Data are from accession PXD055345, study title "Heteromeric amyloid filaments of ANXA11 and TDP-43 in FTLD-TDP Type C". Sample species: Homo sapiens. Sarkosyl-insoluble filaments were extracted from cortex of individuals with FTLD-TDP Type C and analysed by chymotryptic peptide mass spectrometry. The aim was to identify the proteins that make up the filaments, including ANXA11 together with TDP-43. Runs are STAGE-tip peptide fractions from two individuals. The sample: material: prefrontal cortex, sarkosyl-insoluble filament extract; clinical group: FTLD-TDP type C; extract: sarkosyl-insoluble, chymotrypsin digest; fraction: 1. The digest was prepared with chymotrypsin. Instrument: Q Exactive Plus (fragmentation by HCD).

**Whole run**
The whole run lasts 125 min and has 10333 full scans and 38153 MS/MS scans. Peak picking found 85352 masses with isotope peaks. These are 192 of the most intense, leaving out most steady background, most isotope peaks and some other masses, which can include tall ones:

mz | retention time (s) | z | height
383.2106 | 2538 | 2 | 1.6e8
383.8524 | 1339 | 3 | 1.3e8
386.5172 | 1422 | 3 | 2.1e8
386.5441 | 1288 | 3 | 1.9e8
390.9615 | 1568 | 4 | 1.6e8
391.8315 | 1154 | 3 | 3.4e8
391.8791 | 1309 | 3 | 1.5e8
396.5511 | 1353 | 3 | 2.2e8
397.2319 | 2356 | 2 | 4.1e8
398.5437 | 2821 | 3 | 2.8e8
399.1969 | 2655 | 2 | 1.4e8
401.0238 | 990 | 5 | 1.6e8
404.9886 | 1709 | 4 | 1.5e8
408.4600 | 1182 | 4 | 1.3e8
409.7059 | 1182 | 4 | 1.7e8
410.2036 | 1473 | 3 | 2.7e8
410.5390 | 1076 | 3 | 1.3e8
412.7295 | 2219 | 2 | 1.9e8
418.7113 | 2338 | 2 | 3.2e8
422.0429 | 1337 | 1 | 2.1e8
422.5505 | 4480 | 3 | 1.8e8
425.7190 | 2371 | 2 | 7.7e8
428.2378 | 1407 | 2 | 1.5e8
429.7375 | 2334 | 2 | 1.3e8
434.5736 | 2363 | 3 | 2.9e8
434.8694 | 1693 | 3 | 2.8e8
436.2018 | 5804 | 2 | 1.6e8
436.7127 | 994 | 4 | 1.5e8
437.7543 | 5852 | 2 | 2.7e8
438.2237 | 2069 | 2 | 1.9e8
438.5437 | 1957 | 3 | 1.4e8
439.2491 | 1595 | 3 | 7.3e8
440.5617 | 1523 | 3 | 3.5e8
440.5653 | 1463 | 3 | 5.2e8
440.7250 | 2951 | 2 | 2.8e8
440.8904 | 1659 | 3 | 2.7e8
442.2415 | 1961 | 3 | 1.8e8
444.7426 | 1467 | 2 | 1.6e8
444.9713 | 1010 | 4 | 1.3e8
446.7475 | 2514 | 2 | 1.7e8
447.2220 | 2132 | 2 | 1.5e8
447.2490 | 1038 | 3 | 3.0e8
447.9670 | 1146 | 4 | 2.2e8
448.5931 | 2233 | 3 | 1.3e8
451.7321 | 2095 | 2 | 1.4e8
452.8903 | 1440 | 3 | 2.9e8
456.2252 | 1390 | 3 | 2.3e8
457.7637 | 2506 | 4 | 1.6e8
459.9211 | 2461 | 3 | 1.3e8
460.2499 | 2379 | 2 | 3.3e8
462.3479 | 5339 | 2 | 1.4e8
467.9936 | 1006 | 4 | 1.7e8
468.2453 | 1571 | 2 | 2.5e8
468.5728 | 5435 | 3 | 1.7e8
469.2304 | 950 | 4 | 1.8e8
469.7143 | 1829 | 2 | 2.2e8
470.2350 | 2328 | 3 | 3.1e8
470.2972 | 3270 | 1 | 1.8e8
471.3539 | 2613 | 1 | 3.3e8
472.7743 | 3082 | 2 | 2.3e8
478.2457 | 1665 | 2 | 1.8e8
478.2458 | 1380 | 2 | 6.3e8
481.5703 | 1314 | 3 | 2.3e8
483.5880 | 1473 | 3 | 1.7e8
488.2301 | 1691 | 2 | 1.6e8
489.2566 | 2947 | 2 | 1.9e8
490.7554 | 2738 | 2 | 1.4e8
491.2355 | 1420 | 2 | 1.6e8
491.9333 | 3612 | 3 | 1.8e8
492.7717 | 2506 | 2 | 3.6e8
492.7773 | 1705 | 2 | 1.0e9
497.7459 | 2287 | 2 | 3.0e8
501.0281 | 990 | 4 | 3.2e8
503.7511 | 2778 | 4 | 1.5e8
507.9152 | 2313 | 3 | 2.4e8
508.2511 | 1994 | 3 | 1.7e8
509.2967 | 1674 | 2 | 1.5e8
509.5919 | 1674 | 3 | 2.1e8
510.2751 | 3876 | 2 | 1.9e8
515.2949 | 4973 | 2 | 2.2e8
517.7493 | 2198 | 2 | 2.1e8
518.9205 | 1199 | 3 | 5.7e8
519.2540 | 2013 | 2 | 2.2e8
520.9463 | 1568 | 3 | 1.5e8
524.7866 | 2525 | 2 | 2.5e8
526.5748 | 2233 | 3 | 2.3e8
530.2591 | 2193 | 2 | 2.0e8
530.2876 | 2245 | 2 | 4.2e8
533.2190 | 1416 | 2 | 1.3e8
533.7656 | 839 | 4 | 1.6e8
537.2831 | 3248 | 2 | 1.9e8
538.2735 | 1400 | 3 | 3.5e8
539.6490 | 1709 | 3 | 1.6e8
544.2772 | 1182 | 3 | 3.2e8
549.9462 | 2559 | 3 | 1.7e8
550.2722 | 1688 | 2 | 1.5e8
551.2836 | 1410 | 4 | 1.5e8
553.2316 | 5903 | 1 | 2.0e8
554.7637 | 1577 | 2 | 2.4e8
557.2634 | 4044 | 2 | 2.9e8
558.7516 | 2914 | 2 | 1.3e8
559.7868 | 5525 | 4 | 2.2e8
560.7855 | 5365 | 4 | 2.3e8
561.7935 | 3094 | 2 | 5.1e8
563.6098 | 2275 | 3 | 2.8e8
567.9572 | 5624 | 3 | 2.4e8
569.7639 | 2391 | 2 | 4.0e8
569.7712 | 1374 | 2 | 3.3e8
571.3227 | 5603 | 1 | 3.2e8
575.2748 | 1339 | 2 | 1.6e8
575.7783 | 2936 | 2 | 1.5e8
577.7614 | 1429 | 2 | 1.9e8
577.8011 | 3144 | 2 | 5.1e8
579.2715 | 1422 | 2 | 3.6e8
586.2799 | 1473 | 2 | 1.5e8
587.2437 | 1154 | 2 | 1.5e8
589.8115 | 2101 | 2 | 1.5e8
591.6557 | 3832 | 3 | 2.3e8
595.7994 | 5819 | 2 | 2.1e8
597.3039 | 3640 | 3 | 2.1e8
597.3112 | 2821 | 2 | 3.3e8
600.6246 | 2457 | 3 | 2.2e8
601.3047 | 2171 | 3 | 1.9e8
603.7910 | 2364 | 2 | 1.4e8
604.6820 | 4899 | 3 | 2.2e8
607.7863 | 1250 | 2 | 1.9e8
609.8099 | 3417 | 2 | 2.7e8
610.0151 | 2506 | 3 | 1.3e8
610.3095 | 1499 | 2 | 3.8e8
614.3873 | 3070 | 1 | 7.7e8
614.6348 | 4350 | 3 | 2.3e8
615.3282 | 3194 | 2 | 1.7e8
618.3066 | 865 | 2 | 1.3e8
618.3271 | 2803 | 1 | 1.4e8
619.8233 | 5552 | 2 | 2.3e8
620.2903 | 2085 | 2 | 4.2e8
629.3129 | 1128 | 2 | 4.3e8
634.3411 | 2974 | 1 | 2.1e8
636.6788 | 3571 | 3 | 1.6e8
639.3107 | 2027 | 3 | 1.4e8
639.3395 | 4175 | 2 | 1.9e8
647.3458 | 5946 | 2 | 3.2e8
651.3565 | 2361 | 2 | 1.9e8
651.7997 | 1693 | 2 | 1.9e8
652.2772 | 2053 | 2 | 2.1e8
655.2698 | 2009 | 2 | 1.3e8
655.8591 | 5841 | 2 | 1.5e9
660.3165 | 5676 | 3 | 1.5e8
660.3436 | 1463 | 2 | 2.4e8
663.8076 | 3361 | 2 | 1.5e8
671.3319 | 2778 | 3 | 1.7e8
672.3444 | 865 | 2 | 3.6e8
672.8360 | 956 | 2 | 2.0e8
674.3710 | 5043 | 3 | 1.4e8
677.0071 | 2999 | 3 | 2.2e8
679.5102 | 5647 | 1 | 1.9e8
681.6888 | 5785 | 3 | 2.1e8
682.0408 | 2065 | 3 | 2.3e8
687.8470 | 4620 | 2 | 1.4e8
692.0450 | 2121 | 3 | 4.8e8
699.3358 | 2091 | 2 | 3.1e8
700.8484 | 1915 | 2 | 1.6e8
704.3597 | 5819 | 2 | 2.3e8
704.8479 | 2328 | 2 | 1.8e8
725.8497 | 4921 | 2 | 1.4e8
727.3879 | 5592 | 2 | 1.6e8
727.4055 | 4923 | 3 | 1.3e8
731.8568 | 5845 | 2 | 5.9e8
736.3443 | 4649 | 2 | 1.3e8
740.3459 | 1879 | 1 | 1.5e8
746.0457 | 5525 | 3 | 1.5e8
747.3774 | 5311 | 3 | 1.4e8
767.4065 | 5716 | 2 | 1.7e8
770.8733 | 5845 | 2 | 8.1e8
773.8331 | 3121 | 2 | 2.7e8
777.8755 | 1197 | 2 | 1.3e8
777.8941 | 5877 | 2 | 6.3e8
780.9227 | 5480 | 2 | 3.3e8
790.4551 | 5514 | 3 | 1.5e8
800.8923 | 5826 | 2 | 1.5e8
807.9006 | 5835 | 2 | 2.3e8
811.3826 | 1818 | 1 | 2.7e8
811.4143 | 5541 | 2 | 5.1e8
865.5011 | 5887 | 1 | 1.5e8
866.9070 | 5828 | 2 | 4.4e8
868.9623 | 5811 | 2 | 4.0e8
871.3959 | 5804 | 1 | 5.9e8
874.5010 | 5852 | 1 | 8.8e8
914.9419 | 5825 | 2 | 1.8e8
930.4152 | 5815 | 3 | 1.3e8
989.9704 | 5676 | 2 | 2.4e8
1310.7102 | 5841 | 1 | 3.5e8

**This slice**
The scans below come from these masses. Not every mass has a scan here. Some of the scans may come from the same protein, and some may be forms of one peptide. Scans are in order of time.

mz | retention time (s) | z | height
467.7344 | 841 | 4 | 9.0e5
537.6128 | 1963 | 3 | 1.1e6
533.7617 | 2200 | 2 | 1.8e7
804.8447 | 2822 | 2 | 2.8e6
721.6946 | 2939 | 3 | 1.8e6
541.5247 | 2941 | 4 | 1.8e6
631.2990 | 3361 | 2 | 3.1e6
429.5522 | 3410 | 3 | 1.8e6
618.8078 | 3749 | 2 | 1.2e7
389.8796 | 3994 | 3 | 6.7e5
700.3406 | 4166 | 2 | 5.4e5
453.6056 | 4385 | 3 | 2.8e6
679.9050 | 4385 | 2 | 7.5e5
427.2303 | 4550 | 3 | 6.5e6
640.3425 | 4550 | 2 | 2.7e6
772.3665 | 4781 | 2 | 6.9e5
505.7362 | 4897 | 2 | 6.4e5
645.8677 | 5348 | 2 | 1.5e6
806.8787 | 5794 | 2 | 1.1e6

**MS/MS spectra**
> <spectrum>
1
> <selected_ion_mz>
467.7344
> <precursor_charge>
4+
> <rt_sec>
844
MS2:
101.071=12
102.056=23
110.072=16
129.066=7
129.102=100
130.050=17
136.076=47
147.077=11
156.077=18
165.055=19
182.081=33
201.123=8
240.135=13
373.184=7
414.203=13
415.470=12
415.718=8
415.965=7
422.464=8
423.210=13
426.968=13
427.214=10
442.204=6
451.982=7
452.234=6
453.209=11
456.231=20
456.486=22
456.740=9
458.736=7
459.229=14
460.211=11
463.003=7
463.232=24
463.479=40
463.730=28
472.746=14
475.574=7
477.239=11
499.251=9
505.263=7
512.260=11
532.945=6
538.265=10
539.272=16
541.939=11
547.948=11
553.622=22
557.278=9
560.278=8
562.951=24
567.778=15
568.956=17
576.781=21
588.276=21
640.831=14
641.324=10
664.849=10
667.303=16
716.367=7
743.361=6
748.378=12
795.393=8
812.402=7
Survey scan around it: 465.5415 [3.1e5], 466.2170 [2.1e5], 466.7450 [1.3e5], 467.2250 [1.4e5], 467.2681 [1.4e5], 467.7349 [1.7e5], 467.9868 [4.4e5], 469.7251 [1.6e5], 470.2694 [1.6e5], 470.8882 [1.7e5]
Possible sequences:
* SRESQKEVEKEREAY (99%)
Source protein: Coiled-coil domain-containing protein 127 (CCDC127, Q96BQ5)
Ion assignments:
mz,ion
182.081,y1
538.265,y4
667.303,y5
795.393,y6
512.260,y8^2
576.781,y9^2
640.831,y10^2
748.378,y12^2
499.251,y12^3
373.184,b3
460.211,b4
588.276,b5
716.367,b6
423.210,b7^2
472.746,b8^2
539.272,b13^3
562.951,b14^3
567.778,y9-H2O^2
442.204,b4-H2O
414.203,b7-H2O^2
463.730,b8-H2O^2
560.278,a5
463.232,precursor-H2O^4
463.479,precursor-NH3^4
101.071,Imm-Q
102.056,Imm-E
136.076,Imm-Y

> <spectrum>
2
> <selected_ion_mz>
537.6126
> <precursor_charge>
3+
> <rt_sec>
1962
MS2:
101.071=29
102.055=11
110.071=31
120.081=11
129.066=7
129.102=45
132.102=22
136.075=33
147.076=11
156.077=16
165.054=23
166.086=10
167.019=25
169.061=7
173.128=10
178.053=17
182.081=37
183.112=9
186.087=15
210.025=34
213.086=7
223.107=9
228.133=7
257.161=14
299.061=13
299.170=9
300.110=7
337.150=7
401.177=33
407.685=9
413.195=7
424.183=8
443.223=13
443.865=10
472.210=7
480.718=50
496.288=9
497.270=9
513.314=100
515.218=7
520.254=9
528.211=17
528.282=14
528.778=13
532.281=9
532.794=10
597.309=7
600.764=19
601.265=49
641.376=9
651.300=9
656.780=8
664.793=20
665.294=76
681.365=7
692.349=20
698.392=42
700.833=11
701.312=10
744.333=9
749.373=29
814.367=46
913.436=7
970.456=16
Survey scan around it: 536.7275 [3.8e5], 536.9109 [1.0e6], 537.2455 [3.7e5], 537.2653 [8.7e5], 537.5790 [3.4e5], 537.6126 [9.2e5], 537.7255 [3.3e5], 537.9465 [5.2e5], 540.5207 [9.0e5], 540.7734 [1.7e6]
Possible sequences:
* LNGREEDVGQPRLQ (99%)
Source protein: Diphosphomevalonate decarboxylase (MVD, P53602)
Ion assignments:
mz,ion
147.076,y1
513.314,y4
257.161,y4^2
641.376,y5
698.392,y6
692.349,y12^2
749.373,y13^2
228.133,b2
814.367,b7
407.685,b7^2
913.436,b8
970.456,b9
129.066,y1-H2O
496.288,y4-NH3
681.365,y6-NH3
101.071,Imm-Q
102.055,Imm-E

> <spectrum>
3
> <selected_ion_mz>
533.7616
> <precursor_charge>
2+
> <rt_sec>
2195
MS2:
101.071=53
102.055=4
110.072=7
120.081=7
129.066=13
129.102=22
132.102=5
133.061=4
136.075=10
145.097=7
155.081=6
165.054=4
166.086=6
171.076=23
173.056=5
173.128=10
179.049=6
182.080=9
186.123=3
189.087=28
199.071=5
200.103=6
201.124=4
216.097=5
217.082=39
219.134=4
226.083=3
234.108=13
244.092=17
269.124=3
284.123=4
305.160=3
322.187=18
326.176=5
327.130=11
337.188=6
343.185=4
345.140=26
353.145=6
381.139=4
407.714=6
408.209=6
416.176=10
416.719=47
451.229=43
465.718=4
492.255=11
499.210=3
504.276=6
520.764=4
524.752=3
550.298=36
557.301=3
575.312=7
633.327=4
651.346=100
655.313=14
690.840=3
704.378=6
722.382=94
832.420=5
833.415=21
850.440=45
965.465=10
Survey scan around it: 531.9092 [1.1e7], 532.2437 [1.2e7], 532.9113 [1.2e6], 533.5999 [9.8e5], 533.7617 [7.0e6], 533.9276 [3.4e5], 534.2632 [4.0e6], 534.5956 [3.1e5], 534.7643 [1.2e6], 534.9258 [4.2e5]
Possible sequences:
* TDQATVERF (99%)
Source protein: 1-acyl-sn-glycerol-3-phosphate acyltransferase gamma (AGPAT3, Q9NRZ7)
Ion assignments:
mz,ion
166.086,y1
322.187,y2
451.229,y3
550.298,y4
651.346,y5
326.176,y5^2
722.382,y6
850.440,y7
965.465,y8
217.082,b2
345.140,b3
416.176,b4
305.160,y2-NH3
704.378,y6-H2O
833.415,y7-NH3
416.719,y7-H2O^2
199.071,b2-H2O
327.130,b3-H2O
499.210,b5-H2O
189.087,a2
524.752,precursor-H2O^2
173.128,internal TV-CO
200.103,internal QA
201.124,internal TV
216.097,internal DQ-CO
244.092,internal DQ
101.071,Imm-Q
102.055,Imm-E
120.081,Imm-F

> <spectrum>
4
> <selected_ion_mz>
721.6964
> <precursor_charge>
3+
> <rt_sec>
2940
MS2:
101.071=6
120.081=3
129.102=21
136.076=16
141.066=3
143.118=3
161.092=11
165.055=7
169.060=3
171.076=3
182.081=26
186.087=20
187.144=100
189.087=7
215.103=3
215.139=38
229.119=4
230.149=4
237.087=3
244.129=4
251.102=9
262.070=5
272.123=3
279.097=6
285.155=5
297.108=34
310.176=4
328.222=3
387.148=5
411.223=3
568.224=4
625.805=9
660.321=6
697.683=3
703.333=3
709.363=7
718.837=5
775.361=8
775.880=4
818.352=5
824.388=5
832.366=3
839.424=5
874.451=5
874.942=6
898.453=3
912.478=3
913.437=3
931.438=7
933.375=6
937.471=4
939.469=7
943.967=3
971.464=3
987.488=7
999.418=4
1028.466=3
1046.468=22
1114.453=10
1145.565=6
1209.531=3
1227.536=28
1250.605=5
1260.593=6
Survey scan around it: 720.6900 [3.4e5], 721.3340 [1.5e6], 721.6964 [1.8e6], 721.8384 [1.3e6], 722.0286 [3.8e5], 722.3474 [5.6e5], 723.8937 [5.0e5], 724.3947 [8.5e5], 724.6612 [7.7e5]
Possible sequences:
* ANVEAKLGEPSEIDQRDKY at M+1 (99%)
Source protein: WASH complex subunit 4 (WASHC4, Q2M389)
Ion assignments:
mz,ion
182.081,y1
310.176,y2
709.363,y5
824.388,y6
937.471,y7
1250.605,y10
625.805,y10^2
718.837,y12^2
839.424,y14^2
874.942,y15^2
939.469,y16^2
697.683,y18^3
186.087,b2
285.155,b3
912.478,b9
169.060,b2-NH3
101.071,Imm-Q
136.076,Imm-Y

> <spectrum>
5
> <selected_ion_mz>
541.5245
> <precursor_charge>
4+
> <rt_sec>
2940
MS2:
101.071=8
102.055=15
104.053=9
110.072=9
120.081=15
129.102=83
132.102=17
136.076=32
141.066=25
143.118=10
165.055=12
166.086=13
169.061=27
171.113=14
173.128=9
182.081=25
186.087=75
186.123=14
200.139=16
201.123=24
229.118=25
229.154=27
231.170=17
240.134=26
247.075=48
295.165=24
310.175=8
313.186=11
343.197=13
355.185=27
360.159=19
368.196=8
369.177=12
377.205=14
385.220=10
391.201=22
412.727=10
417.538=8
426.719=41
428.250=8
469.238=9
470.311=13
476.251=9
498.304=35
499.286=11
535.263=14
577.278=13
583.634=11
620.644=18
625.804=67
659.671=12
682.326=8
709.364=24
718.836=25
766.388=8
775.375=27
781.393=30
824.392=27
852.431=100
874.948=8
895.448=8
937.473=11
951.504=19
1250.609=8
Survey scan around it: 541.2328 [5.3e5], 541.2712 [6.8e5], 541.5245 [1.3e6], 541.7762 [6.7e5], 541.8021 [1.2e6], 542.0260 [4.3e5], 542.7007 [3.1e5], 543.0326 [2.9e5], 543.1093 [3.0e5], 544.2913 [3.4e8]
Possible sequences:
* ANVEAKLGEPSEIDQRDKY at M+1 (99%)
Source protein: WASH complex subunit 4 (WASHC4, Q2M389)
Ion assignments:
mz,ion
182.081,y1
310.175,y2
709.364,y5
355.185,y5^2
824.392,y6
937.473,y7
469.238,y7^2
577.278,y9^2
1250.609,y10
625.804,y10^2
417.538,y10^3
718.836,y12^2
775.375,y13^2
874.948,y15^2
583.634,y15^3
659.671,y17^3
186.087,b2
169.061,b2-NH3
895.448,b9-NH3
428.250,internal VEAK
101.071,Imm-Q
102.055,Imm-E
136.076,Imm-Y

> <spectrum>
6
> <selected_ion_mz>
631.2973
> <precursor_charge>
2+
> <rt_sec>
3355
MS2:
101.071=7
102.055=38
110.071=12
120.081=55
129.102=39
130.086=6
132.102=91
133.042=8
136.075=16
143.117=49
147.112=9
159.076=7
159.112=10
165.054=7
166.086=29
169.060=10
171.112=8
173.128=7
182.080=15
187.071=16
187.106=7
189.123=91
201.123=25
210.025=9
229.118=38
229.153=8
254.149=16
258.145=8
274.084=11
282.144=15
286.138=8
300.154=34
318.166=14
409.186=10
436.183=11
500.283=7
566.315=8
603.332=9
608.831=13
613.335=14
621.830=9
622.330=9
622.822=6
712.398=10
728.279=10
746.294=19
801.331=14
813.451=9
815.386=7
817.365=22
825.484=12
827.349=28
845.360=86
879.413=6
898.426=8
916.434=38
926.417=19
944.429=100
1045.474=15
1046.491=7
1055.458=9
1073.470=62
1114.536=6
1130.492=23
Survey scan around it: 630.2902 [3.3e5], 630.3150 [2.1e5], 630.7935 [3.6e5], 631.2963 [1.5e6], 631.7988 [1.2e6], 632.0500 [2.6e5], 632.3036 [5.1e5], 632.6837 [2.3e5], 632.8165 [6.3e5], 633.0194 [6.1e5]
Possible sequences:
* EEDRDTVVEGL (99%)
Source protein: 1-acyl-sn-glycerol-3-phosphate acyltransferase gamma (AGPAT3, Q9NRZ7)
Ion assignments:
mz,ion
132.102,y1
189.123,y2
318.166,y3
746.294,b6
845.360,b7
944.429,b8
1073.470,b9
1130.492,b10
171.112,y2-H2O
300.154,y3-H2O
1114.536,y10-H2O
728.279,b6-H2O
827.349,b7-H2O
926.417,b8-H2O
1055.458,b9-H2O
102.055,a1
817.365,a7
916.434,a8
1045.474,a9
159.076,internal EG-CO
169.060,internal EG-H2O
173.128,internal TV-CO
187.071,internal EG
201.123,internal TV
229.118,internal VE
286.138,internal VEG

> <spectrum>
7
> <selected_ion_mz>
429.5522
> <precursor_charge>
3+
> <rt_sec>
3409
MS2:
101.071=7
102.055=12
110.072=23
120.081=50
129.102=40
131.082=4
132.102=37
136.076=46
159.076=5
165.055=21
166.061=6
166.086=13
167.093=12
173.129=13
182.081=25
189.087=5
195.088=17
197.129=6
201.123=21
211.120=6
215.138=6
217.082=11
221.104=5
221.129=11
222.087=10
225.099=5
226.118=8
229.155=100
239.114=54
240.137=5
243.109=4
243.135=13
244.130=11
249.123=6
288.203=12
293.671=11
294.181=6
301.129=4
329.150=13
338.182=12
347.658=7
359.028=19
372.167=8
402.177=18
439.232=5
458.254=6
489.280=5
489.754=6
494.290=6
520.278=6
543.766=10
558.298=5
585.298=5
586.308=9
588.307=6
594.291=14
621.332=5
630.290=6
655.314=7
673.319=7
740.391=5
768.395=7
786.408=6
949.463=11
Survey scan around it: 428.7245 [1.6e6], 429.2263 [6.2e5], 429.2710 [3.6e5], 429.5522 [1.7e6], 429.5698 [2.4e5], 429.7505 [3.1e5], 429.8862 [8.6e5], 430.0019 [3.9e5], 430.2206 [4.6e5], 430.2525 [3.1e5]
Possible sequences:
* VTHYLDKTFY (99%)
Source protein: WASH complex subunit 4 (WASHC4, Q2M389)
Ion assignments:
mz,ion
182.081,y1
329.150,y2
558.298,y4
673.319,y5
786.408,y6
949.463,y7
543.766,y8^2
594.291,y9^2
201.123,b2
338.182,b3
655.314,y5-H2O
768.395,y6-H2O
173.129,a2
402.177,internal THY
520.278,internal YLDK
110.072,Imm-H
120.081,Imm-F
136.076,Imm-Y

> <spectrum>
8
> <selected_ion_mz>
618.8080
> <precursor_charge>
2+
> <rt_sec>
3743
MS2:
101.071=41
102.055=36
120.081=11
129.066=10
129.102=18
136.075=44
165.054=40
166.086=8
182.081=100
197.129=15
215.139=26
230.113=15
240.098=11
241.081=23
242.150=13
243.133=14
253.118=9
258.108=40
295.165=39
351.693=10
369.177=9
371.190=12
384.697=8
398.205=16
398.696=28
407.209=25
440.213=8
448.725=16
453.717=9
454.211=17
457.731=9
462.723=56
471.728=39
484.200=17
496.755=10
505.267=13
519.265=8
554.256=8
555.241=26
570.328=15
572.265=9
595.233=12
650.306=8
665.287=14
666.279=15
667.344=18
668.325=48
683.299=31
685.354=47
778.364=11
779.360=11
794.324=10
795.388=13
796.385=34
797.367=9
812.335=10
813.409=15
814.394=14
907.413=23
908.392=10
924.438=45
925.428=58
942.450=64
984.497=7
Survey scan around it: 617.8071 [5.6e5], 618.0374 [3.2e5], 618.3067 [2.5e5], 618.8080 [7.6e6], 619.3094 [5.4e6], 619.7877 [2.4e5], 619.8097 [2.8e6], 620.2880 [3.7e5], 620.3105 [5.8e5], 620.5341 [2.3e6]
Possible sequences:
* QEKDALQEIY (99%)
Source protein: 1-acyl-sn-glycerol-3-phosphate acyltransferase gamma (AGPAT3, Q9NRZ7)
Ion assignments:
mz,ion
182.081,y1
295.165,y2
258.108,b2
572.265,b5
685.354,b6
813.409,b7
407.209,b7^2
942.450,b8
471.728,b8^2
240.098,b2-H2O
241.081,b2-NH3
369.177,b3-NH3
484.200,b4-NH3
554.256,b5-H2O
555.241,b5-NH3
667.344,b6-H2O
668.325,b6-NH3
796.385,b7-NH3
398.205,b7-H2O^2
398.696,b7-NH3^2
924.438,b8-H2O
925.428,b8-NH3
462.723,b8-H2O^2
519.265,b9-H2O^2
101.071,a1
230.113,a2
215.139,internal EI-CO
242.150,internal LQ
243.133,internal EI
371.190,internal LQE
102.055,Imm-E
136.075,Imm-Y

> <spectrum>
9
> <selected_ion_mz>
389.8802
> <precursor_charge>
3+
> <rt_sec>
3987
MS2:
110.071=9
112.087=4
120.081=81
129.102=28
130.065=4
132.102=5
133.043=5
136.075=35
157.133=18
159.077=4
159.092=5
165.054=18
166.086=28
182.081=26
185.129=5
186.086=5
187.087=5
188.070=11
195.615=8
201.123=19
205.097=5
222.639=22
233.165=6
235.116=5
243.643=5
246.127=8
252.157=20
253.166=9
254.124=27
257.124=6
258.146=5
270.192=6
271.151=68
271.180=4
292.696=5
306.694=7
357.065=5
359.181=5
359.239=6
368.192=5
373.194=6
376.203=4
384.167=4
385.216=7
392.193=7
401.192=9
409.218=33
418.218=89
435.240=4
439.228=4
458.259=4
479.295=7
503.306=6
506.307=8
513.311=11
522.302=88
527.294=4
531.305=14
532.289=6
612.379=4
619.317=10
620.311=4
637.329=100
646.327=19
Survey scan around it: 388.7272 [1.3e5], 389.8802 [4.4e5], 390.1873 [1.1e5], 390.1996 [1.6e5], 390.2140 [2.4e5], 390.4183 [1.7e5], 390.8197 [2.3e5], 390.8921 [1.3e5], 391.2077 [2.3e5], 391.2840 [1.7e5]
Possible sequences:
* NRFIDIRAY (99%)
Source protein: WASH complex subunit 4 (WASHC4, Q2M389)
Ion assignments:
mz,ion
182.081,y1
409.218,y3
522.302,y4
637.329,y5
527.294,y8^2
271.151,b2
418.218,b3
531.305,b4
646.327,b5
458.259,b7^2
392.193,y3-NH3
619.317,y5-H2O
254.124,b2-NH3
401.192,b3-NH3
503.306,a4
270.192,internal IR
385.216,internal DIR
532.289,internal RFID
112.087,Imm-R-NH3
120.081,Imm-F
136.075,Imm-Y

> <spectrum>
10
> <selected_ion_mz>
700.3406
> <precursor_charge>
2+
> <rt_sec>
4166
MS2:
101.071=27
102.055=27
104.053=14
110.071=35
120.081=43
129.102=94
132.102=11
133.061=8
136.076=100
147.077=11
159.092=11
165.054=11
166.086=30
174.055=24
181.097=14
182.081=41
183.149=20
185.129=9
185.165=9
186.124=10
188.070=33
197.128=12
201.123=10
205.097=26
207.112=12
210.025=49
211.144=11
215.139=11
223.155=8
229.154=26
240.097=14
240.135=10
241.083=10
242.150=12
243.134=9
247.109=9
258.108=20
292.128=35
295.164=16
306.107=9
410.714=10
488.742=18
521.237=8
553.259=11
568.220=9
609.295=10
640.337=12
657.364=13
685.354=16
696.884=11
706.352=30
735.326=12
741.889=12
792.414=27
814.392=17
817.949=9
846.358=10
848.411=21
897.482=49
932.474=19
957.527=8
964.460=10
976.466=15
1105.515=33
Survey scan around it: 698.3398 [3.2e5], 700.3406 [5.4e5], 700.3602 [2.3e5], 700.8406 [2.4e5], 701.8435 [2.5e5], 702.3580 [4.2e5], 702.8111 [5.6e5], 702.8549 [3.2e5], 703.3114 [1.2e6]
Against scan 8, the neutral mass is about 163.07 Da heavier. Recurring here: scan 8's y1 and y2. Moved by the same mass, divided by the ion's charge: scan 8's b5 to 735.326 (b6 here), b6 to 848.411 (b7 here), b7 to 976.466 (b8 here), b7^2 to 488.742 (b8^2 here), b8 to 1105.515 (b9 here).
Possible sequences:
* YQEKDALQEIY (99%)
Source protein: 1-acyl-sn-glycerol-3-phosphate acyltransferase gamma (AGPAT3, Q9NRZ7)
Ion assignments:
mz,ion
182.081,y1
295.164,y2
292.128,b2
735.326,b6
848.411,b7
976.466,b8
488.742,b8^2
1105.515,b9
553.259,b9^2
101.071,Imm-Q
102.055,Imm-E
136.076,Imm-Y

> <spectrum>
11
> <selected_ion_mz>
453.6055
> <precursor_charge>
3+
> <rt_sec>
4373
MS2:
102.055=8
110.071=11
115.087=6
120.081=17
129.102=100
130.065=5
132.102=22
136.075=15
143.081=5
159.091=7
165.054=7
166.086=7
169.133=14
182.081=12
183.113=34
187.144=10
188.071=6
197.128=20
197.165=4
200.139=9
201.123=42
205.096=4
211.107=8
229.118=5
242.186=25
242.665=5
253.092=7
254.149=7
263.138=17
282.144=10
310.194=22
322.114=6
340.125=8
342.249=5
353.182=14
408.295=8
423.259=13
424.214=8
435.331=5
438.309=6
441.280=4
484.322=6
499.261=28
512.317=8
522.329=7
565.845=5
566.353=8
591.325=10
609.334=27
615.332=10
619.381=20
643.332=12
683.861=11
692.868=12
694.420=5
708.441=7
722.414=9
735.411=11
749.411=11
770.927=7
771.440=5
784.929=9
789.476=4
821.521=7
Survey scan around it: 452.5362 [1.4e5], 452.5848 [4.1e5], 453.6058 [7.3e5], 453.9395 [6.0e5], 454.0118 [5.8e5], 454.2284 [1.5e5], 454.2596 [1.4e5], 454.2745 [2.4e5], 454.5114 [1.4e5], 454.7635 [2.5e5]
Possible sequences:
* EVAAAKGLPVLKY (99%)
Source protein: 1-acyl-sn-glycerol-3-phosphate acyltransferase gamma (AGPAT3, Q9NRZ7)
Ion assignments:
mz,ion
182.081,y1
423.259,y3
522.329,y4
619.381,y5
310.194,y5^2
565.845,y11^2
229.118,b2
211.107,b2-H2O
282.144,b3-H2O
353.182,b4-H2O
424.214,b5-H2O
609.334,b7-H2O
722.414,b8-H2O
102.055,a1
201.123,a2
438.309,internal PVLK
136.075,Imm-Y

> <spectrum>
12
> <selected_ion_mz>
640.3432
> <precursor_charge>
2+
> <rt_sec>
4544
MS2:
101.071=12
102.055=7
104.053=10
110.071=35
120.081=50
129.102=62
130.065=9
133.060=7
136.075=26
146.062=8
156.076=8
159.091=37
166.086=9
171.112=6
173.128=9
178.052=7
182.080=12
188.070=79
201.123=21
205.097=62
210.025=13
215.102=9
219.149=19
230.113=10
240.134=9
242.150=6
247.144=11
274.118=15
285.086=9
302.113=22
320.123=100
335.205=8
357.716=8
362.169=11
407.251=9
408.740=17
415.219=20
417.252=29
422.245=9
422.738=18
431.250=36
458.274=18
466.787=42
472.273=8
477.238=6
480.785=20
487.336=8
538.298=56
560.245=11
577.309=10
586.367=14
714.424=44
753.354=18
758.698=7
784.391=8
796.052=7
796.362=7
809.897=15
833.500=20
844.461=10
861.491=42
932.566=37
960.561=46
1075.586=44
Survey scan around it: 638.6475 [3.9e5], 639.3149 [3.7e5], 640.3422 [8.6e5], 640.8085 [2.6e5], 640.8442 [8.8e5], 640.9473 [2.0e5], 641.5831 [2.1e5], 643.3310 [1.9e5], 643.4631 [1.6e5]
Possible sequences:
* TKRSIQFVDW (99%)
Source protein: Tubulin alpha-1B chain (TUBA1B, P68363) (or a close relative)
Ion assignments:
mz,ion
205.097,y1
320.123,y2
586.367,b5
714.424,b6
357.716,b6^2
861.491,b7
431.250,b7^2
960.561,b8
480.785,b8^2
1075.586,b9
538.298,b9^2
302.113,y2-H2O
844.461,b7-NH3
422.245,b7-H2O^2
422.738,b7-NH3^2
472.273,b8-NH3^2
833.500,a7
932.566,a8
173.128,internal SI-CO
201.123,internal SI
215.102,internal VD
219.149,internal FV-CO
242.150,internal IQ
247.144,internal FV
362.169,internal FVD
101.071,Imm-Q
120.081,Imm-F
159.091,Imm-W

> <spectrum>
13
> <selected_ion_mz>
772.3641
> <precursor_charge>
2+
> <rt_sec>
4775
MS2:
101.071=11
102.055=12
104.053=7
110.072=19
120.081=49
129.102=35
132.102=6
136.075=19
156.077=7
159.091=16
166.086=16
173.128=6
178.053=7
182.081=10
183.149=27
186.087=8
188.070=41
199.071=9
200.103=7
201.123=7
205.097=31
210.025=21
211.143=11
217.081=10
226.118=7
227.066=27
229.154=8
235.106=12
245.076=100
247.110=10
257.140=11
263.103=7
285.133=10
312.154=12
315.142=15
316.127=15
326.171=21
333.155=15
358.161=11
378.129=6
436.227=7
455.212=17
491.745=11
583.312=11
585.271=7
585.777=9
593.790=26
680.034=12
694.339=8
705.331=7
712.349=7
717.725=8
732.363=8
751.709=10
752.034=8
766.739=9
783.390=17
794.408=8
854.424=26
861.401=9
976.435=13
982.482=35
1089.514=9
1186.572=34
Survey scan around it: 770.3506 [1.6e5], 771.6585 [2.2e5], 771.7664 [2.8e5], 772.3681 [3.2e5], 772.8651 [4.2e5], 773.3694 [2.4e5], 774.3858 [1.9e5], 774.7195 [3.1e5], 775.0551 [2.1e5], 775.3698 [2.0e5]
Possible sequences:
* EDIPLDEKEAAQW (99%)
Source protein: 1-acyl-sn-glycerol-3-phosphate acyltransferase gamma (AGPAT3, Q9NRZ7)
Ion assignments:
mz,ion
205.097,y1
333.155,y2
732.363,y6
861.401,y7
976.435,y8
1089.514,y9
1186.572,y10
593.790,y10^2
245.076,b2
358.161,b3
455.212,b4
315.142,y2-H2O
316.127,y2-NH3
585.271,y10-NH3^2
227.066,b2-H2O
102.055,a1
217.081,a2
326.171,internal DIP
712.349,internal PLDEKE
101.071,Imm-Q
159.091,Imm-W
585.777,y10-NH3^2 iso1

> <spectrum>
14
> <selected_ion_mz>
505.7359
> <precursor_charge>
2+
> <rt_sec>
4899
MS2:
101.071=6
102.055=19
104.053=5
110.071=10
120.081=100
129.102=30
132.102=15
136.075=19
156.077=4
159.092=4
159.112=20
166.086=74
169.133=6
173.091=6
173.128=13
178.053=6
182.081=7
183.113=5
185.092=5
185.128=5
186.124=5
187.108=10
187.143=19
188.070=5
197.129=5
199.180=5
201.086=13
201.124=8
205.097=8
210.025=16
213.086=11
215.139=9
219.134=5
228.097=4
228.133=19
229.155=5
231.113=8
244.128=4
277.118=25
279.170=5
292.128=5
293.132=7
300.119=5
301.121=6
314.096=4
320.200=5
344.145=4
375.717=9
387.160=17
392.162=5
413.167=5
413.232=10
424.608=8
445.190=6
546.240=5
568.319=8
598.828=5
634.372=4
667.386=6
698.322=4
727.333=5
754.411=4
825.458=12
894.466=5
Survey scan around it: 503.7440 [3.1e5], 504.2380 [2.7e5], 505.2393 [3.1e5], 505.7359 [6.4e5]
Possible sequences:
* TLDDTVAEF (80%)
* another sequence or form (20%)
Source protein: Diphosphomevalonate decarboxylase (MVD, P53602), if the peptide is right
Ion assignments:
mz,ion
166.086,y1
215.139,b2
445.190,b4
546.240,b5
277.118,y2-H2O
197.129,b2-H2O
698.322,b7-H2O
187.143,a2
344.145,internal LDD
102.055,Imm-E
120.081,Imm-F

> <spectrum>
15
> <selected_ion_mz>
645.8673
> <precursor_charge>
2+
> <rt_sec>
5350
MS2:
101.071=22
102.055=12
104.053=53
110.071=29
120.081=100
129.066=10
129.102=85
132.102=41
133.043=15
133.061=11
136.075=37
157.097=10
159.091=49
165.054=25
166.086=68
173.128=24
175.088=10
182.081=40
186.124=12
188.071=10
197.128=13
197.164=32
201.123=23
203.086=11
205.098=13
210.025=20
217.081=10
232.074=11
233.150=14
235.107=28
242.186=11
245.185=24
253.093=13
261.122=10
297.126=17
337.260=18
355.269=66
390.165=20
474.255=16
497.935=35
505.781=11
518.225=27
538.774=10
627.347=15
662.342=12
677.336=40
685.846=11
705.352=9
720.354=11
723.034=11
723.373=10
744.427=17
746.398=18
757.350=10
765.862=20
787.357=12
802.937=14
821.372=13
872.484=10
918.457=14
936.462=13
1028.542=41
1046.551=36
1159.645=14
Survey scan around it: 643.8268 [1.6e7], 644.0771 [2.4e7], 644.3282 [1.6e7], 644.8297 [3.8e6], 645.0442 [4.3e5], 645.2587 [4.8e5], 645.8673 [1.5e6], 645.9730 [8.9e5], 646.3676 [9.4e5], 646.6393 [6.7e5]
Possible sequences:
* KLLPYEQSSLL (99%)
Source protein: WASH complex subunit 4 (WASHC4, Q2M389)
Ion assignments:
mz,ion
132.102,y1
245.185,y2
936.462,y8
242.186,b2
355.269,b3
744.427,b6
872.484,b7
1046.551,b9
918.457,y8-H2O
337.260,b3-H2O
1028.542,b9-H2O
390.165,internal PYE
518.225,internal PYEQ
101.071,Imm-Q
102.055,Imm-E
136.075,Imm-Y

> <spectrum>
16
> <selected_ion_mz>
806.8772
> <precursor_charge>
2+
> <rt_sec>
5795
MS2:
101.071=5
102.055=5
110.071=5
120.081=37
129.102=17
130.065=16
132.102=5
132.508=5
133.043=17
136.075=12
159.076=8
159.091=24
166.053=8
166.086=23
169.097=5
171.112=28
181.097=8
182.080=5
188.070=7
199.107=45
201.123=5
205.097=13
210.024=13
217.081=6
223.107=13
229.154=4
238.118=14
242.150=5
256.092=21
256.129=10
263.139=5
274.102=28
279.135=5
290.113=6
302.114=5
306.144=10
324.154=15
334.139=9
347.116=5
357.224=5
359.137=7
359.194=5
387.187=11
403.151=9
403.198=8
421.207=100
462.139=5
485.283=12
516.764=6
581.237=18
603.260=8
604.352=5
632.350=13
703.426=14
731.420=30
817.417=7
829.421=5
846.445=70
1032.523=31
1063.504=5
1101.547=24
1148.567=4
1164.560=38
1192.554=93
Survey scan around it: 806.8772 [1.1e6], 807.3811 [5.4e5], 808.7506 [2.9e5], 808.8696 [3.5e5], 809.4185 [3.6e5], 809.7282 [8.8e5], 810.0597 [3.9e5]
Possible sequences:
* RSIQFVDWC[Carbamidomethyl]PTGF (90%)
Source protein: Tubulin alpha-1B chain (TUBA1B, P68363) (or a close relative)
Ion assignments:
mz,ion
166.086,y1
223.107,y2
324.154,y3
421.207,y4
581.237,y5
357.224,b3
485.283,b4
632.350,b5
731.420,b6
846.445,b7
1032.523,b8
516.764,b8^2
1192.554,b9
205.097,y2-H2O
306.144,y3-H2O
403.198,y4-H2O
829.421,b7-NH3
604.352,a5
703.426,a6
1164.560,a9
159.076,internal TG
171.112,internal PT-CO
181.097,internal PT-H2O
199.107,internal PT
201.123,internal SI
238.118,internal PTG-H2O
242.150,internal IQ
256.129,internal PTG
302.114,internal DW
347.116,internal WC[Carbamidomethyl]
359.137,internal C[Carbamidomethyl]PT
101.071,Imm-Q
120.081,Imm-F
133.043,Imm-C(cam)
159.091,Imm-W

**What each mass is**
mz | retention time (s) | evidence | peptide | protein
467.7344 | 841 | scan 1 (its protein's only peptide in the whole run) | SRESQKEVEKEREAY | CCDC127 (rests on one peptide)
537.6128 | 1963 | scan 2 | LNGREEDVGQPRLQ | MVD
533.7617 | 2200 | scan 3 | TDQATVERF | AGPAT3
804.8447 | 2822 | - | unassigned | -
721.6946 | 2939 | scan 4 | ANVEAKLGEPSEIDQRDKY at M+1 | WASHC4
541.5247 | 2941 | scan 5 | ANVEAKLGEPSEIDQRDKY at M+1 | WASHC4
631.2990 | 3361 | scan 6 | EEDRDTVVEGL | AGPAT3
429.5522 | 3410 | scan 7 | VTHYLDKTFY | WASHC4
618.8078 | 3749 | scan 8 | QEKDALQEIY | AGPAT3
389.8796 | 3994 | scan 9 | NRFIDIRAY | WASHC4
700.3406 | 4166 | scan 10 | YQEKDALQEIY | AGPAT3
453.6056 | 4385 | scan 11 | EVAAAKGLPVLKY | AGPAT3
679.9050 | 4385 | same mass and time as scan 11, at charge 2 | EVAAAKGLPVLKY | AGPAT3
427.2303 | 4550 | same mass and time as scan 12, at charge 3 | TKRSIQFVDW | TUBA1B (or a close relative)
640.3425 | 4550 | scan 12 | TKRSIQFVDW | TUBA1B (or a close relative)
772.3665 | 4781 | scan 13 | EDIPLDEKEAAQW | AGPAT3
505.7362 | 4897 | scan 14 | TLDDTVAEF (uncertain) | MVD, if the peptide is right
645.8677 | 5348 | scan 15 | KLLPYEQSSLL | WASHC4
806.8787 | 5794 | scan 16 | RSIQFVDWC[Carbamidomethyl]PTGF | TUBA1B (or a close relative)

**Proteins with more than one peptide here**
- Scans 3, 6, 8, 10, 11 and 13: 6 peptides of 1-acyl-sn-glycerol-3-phosphate acyltransferase gamma (AGPAT3, Q9NRZ7). These scans cover residues 77-85, 149-159, 190-202, 261-273 and 278-288 of its 376 residues.
- Scans 4, 5, 7, 9 and 15: 4 peptides of WASH complex subunit 4 (WASHC4, Q2M389). These scans cover residues 67-77, 297-315 and 720-738 of its 1173 residues.
- Scans 12 and 16: 2 peptides of Tubulin alpha-1B chain (TUBA1B, P68363). These scans cover residues 337-351 of its 451 residues. Each could also come from a close relative.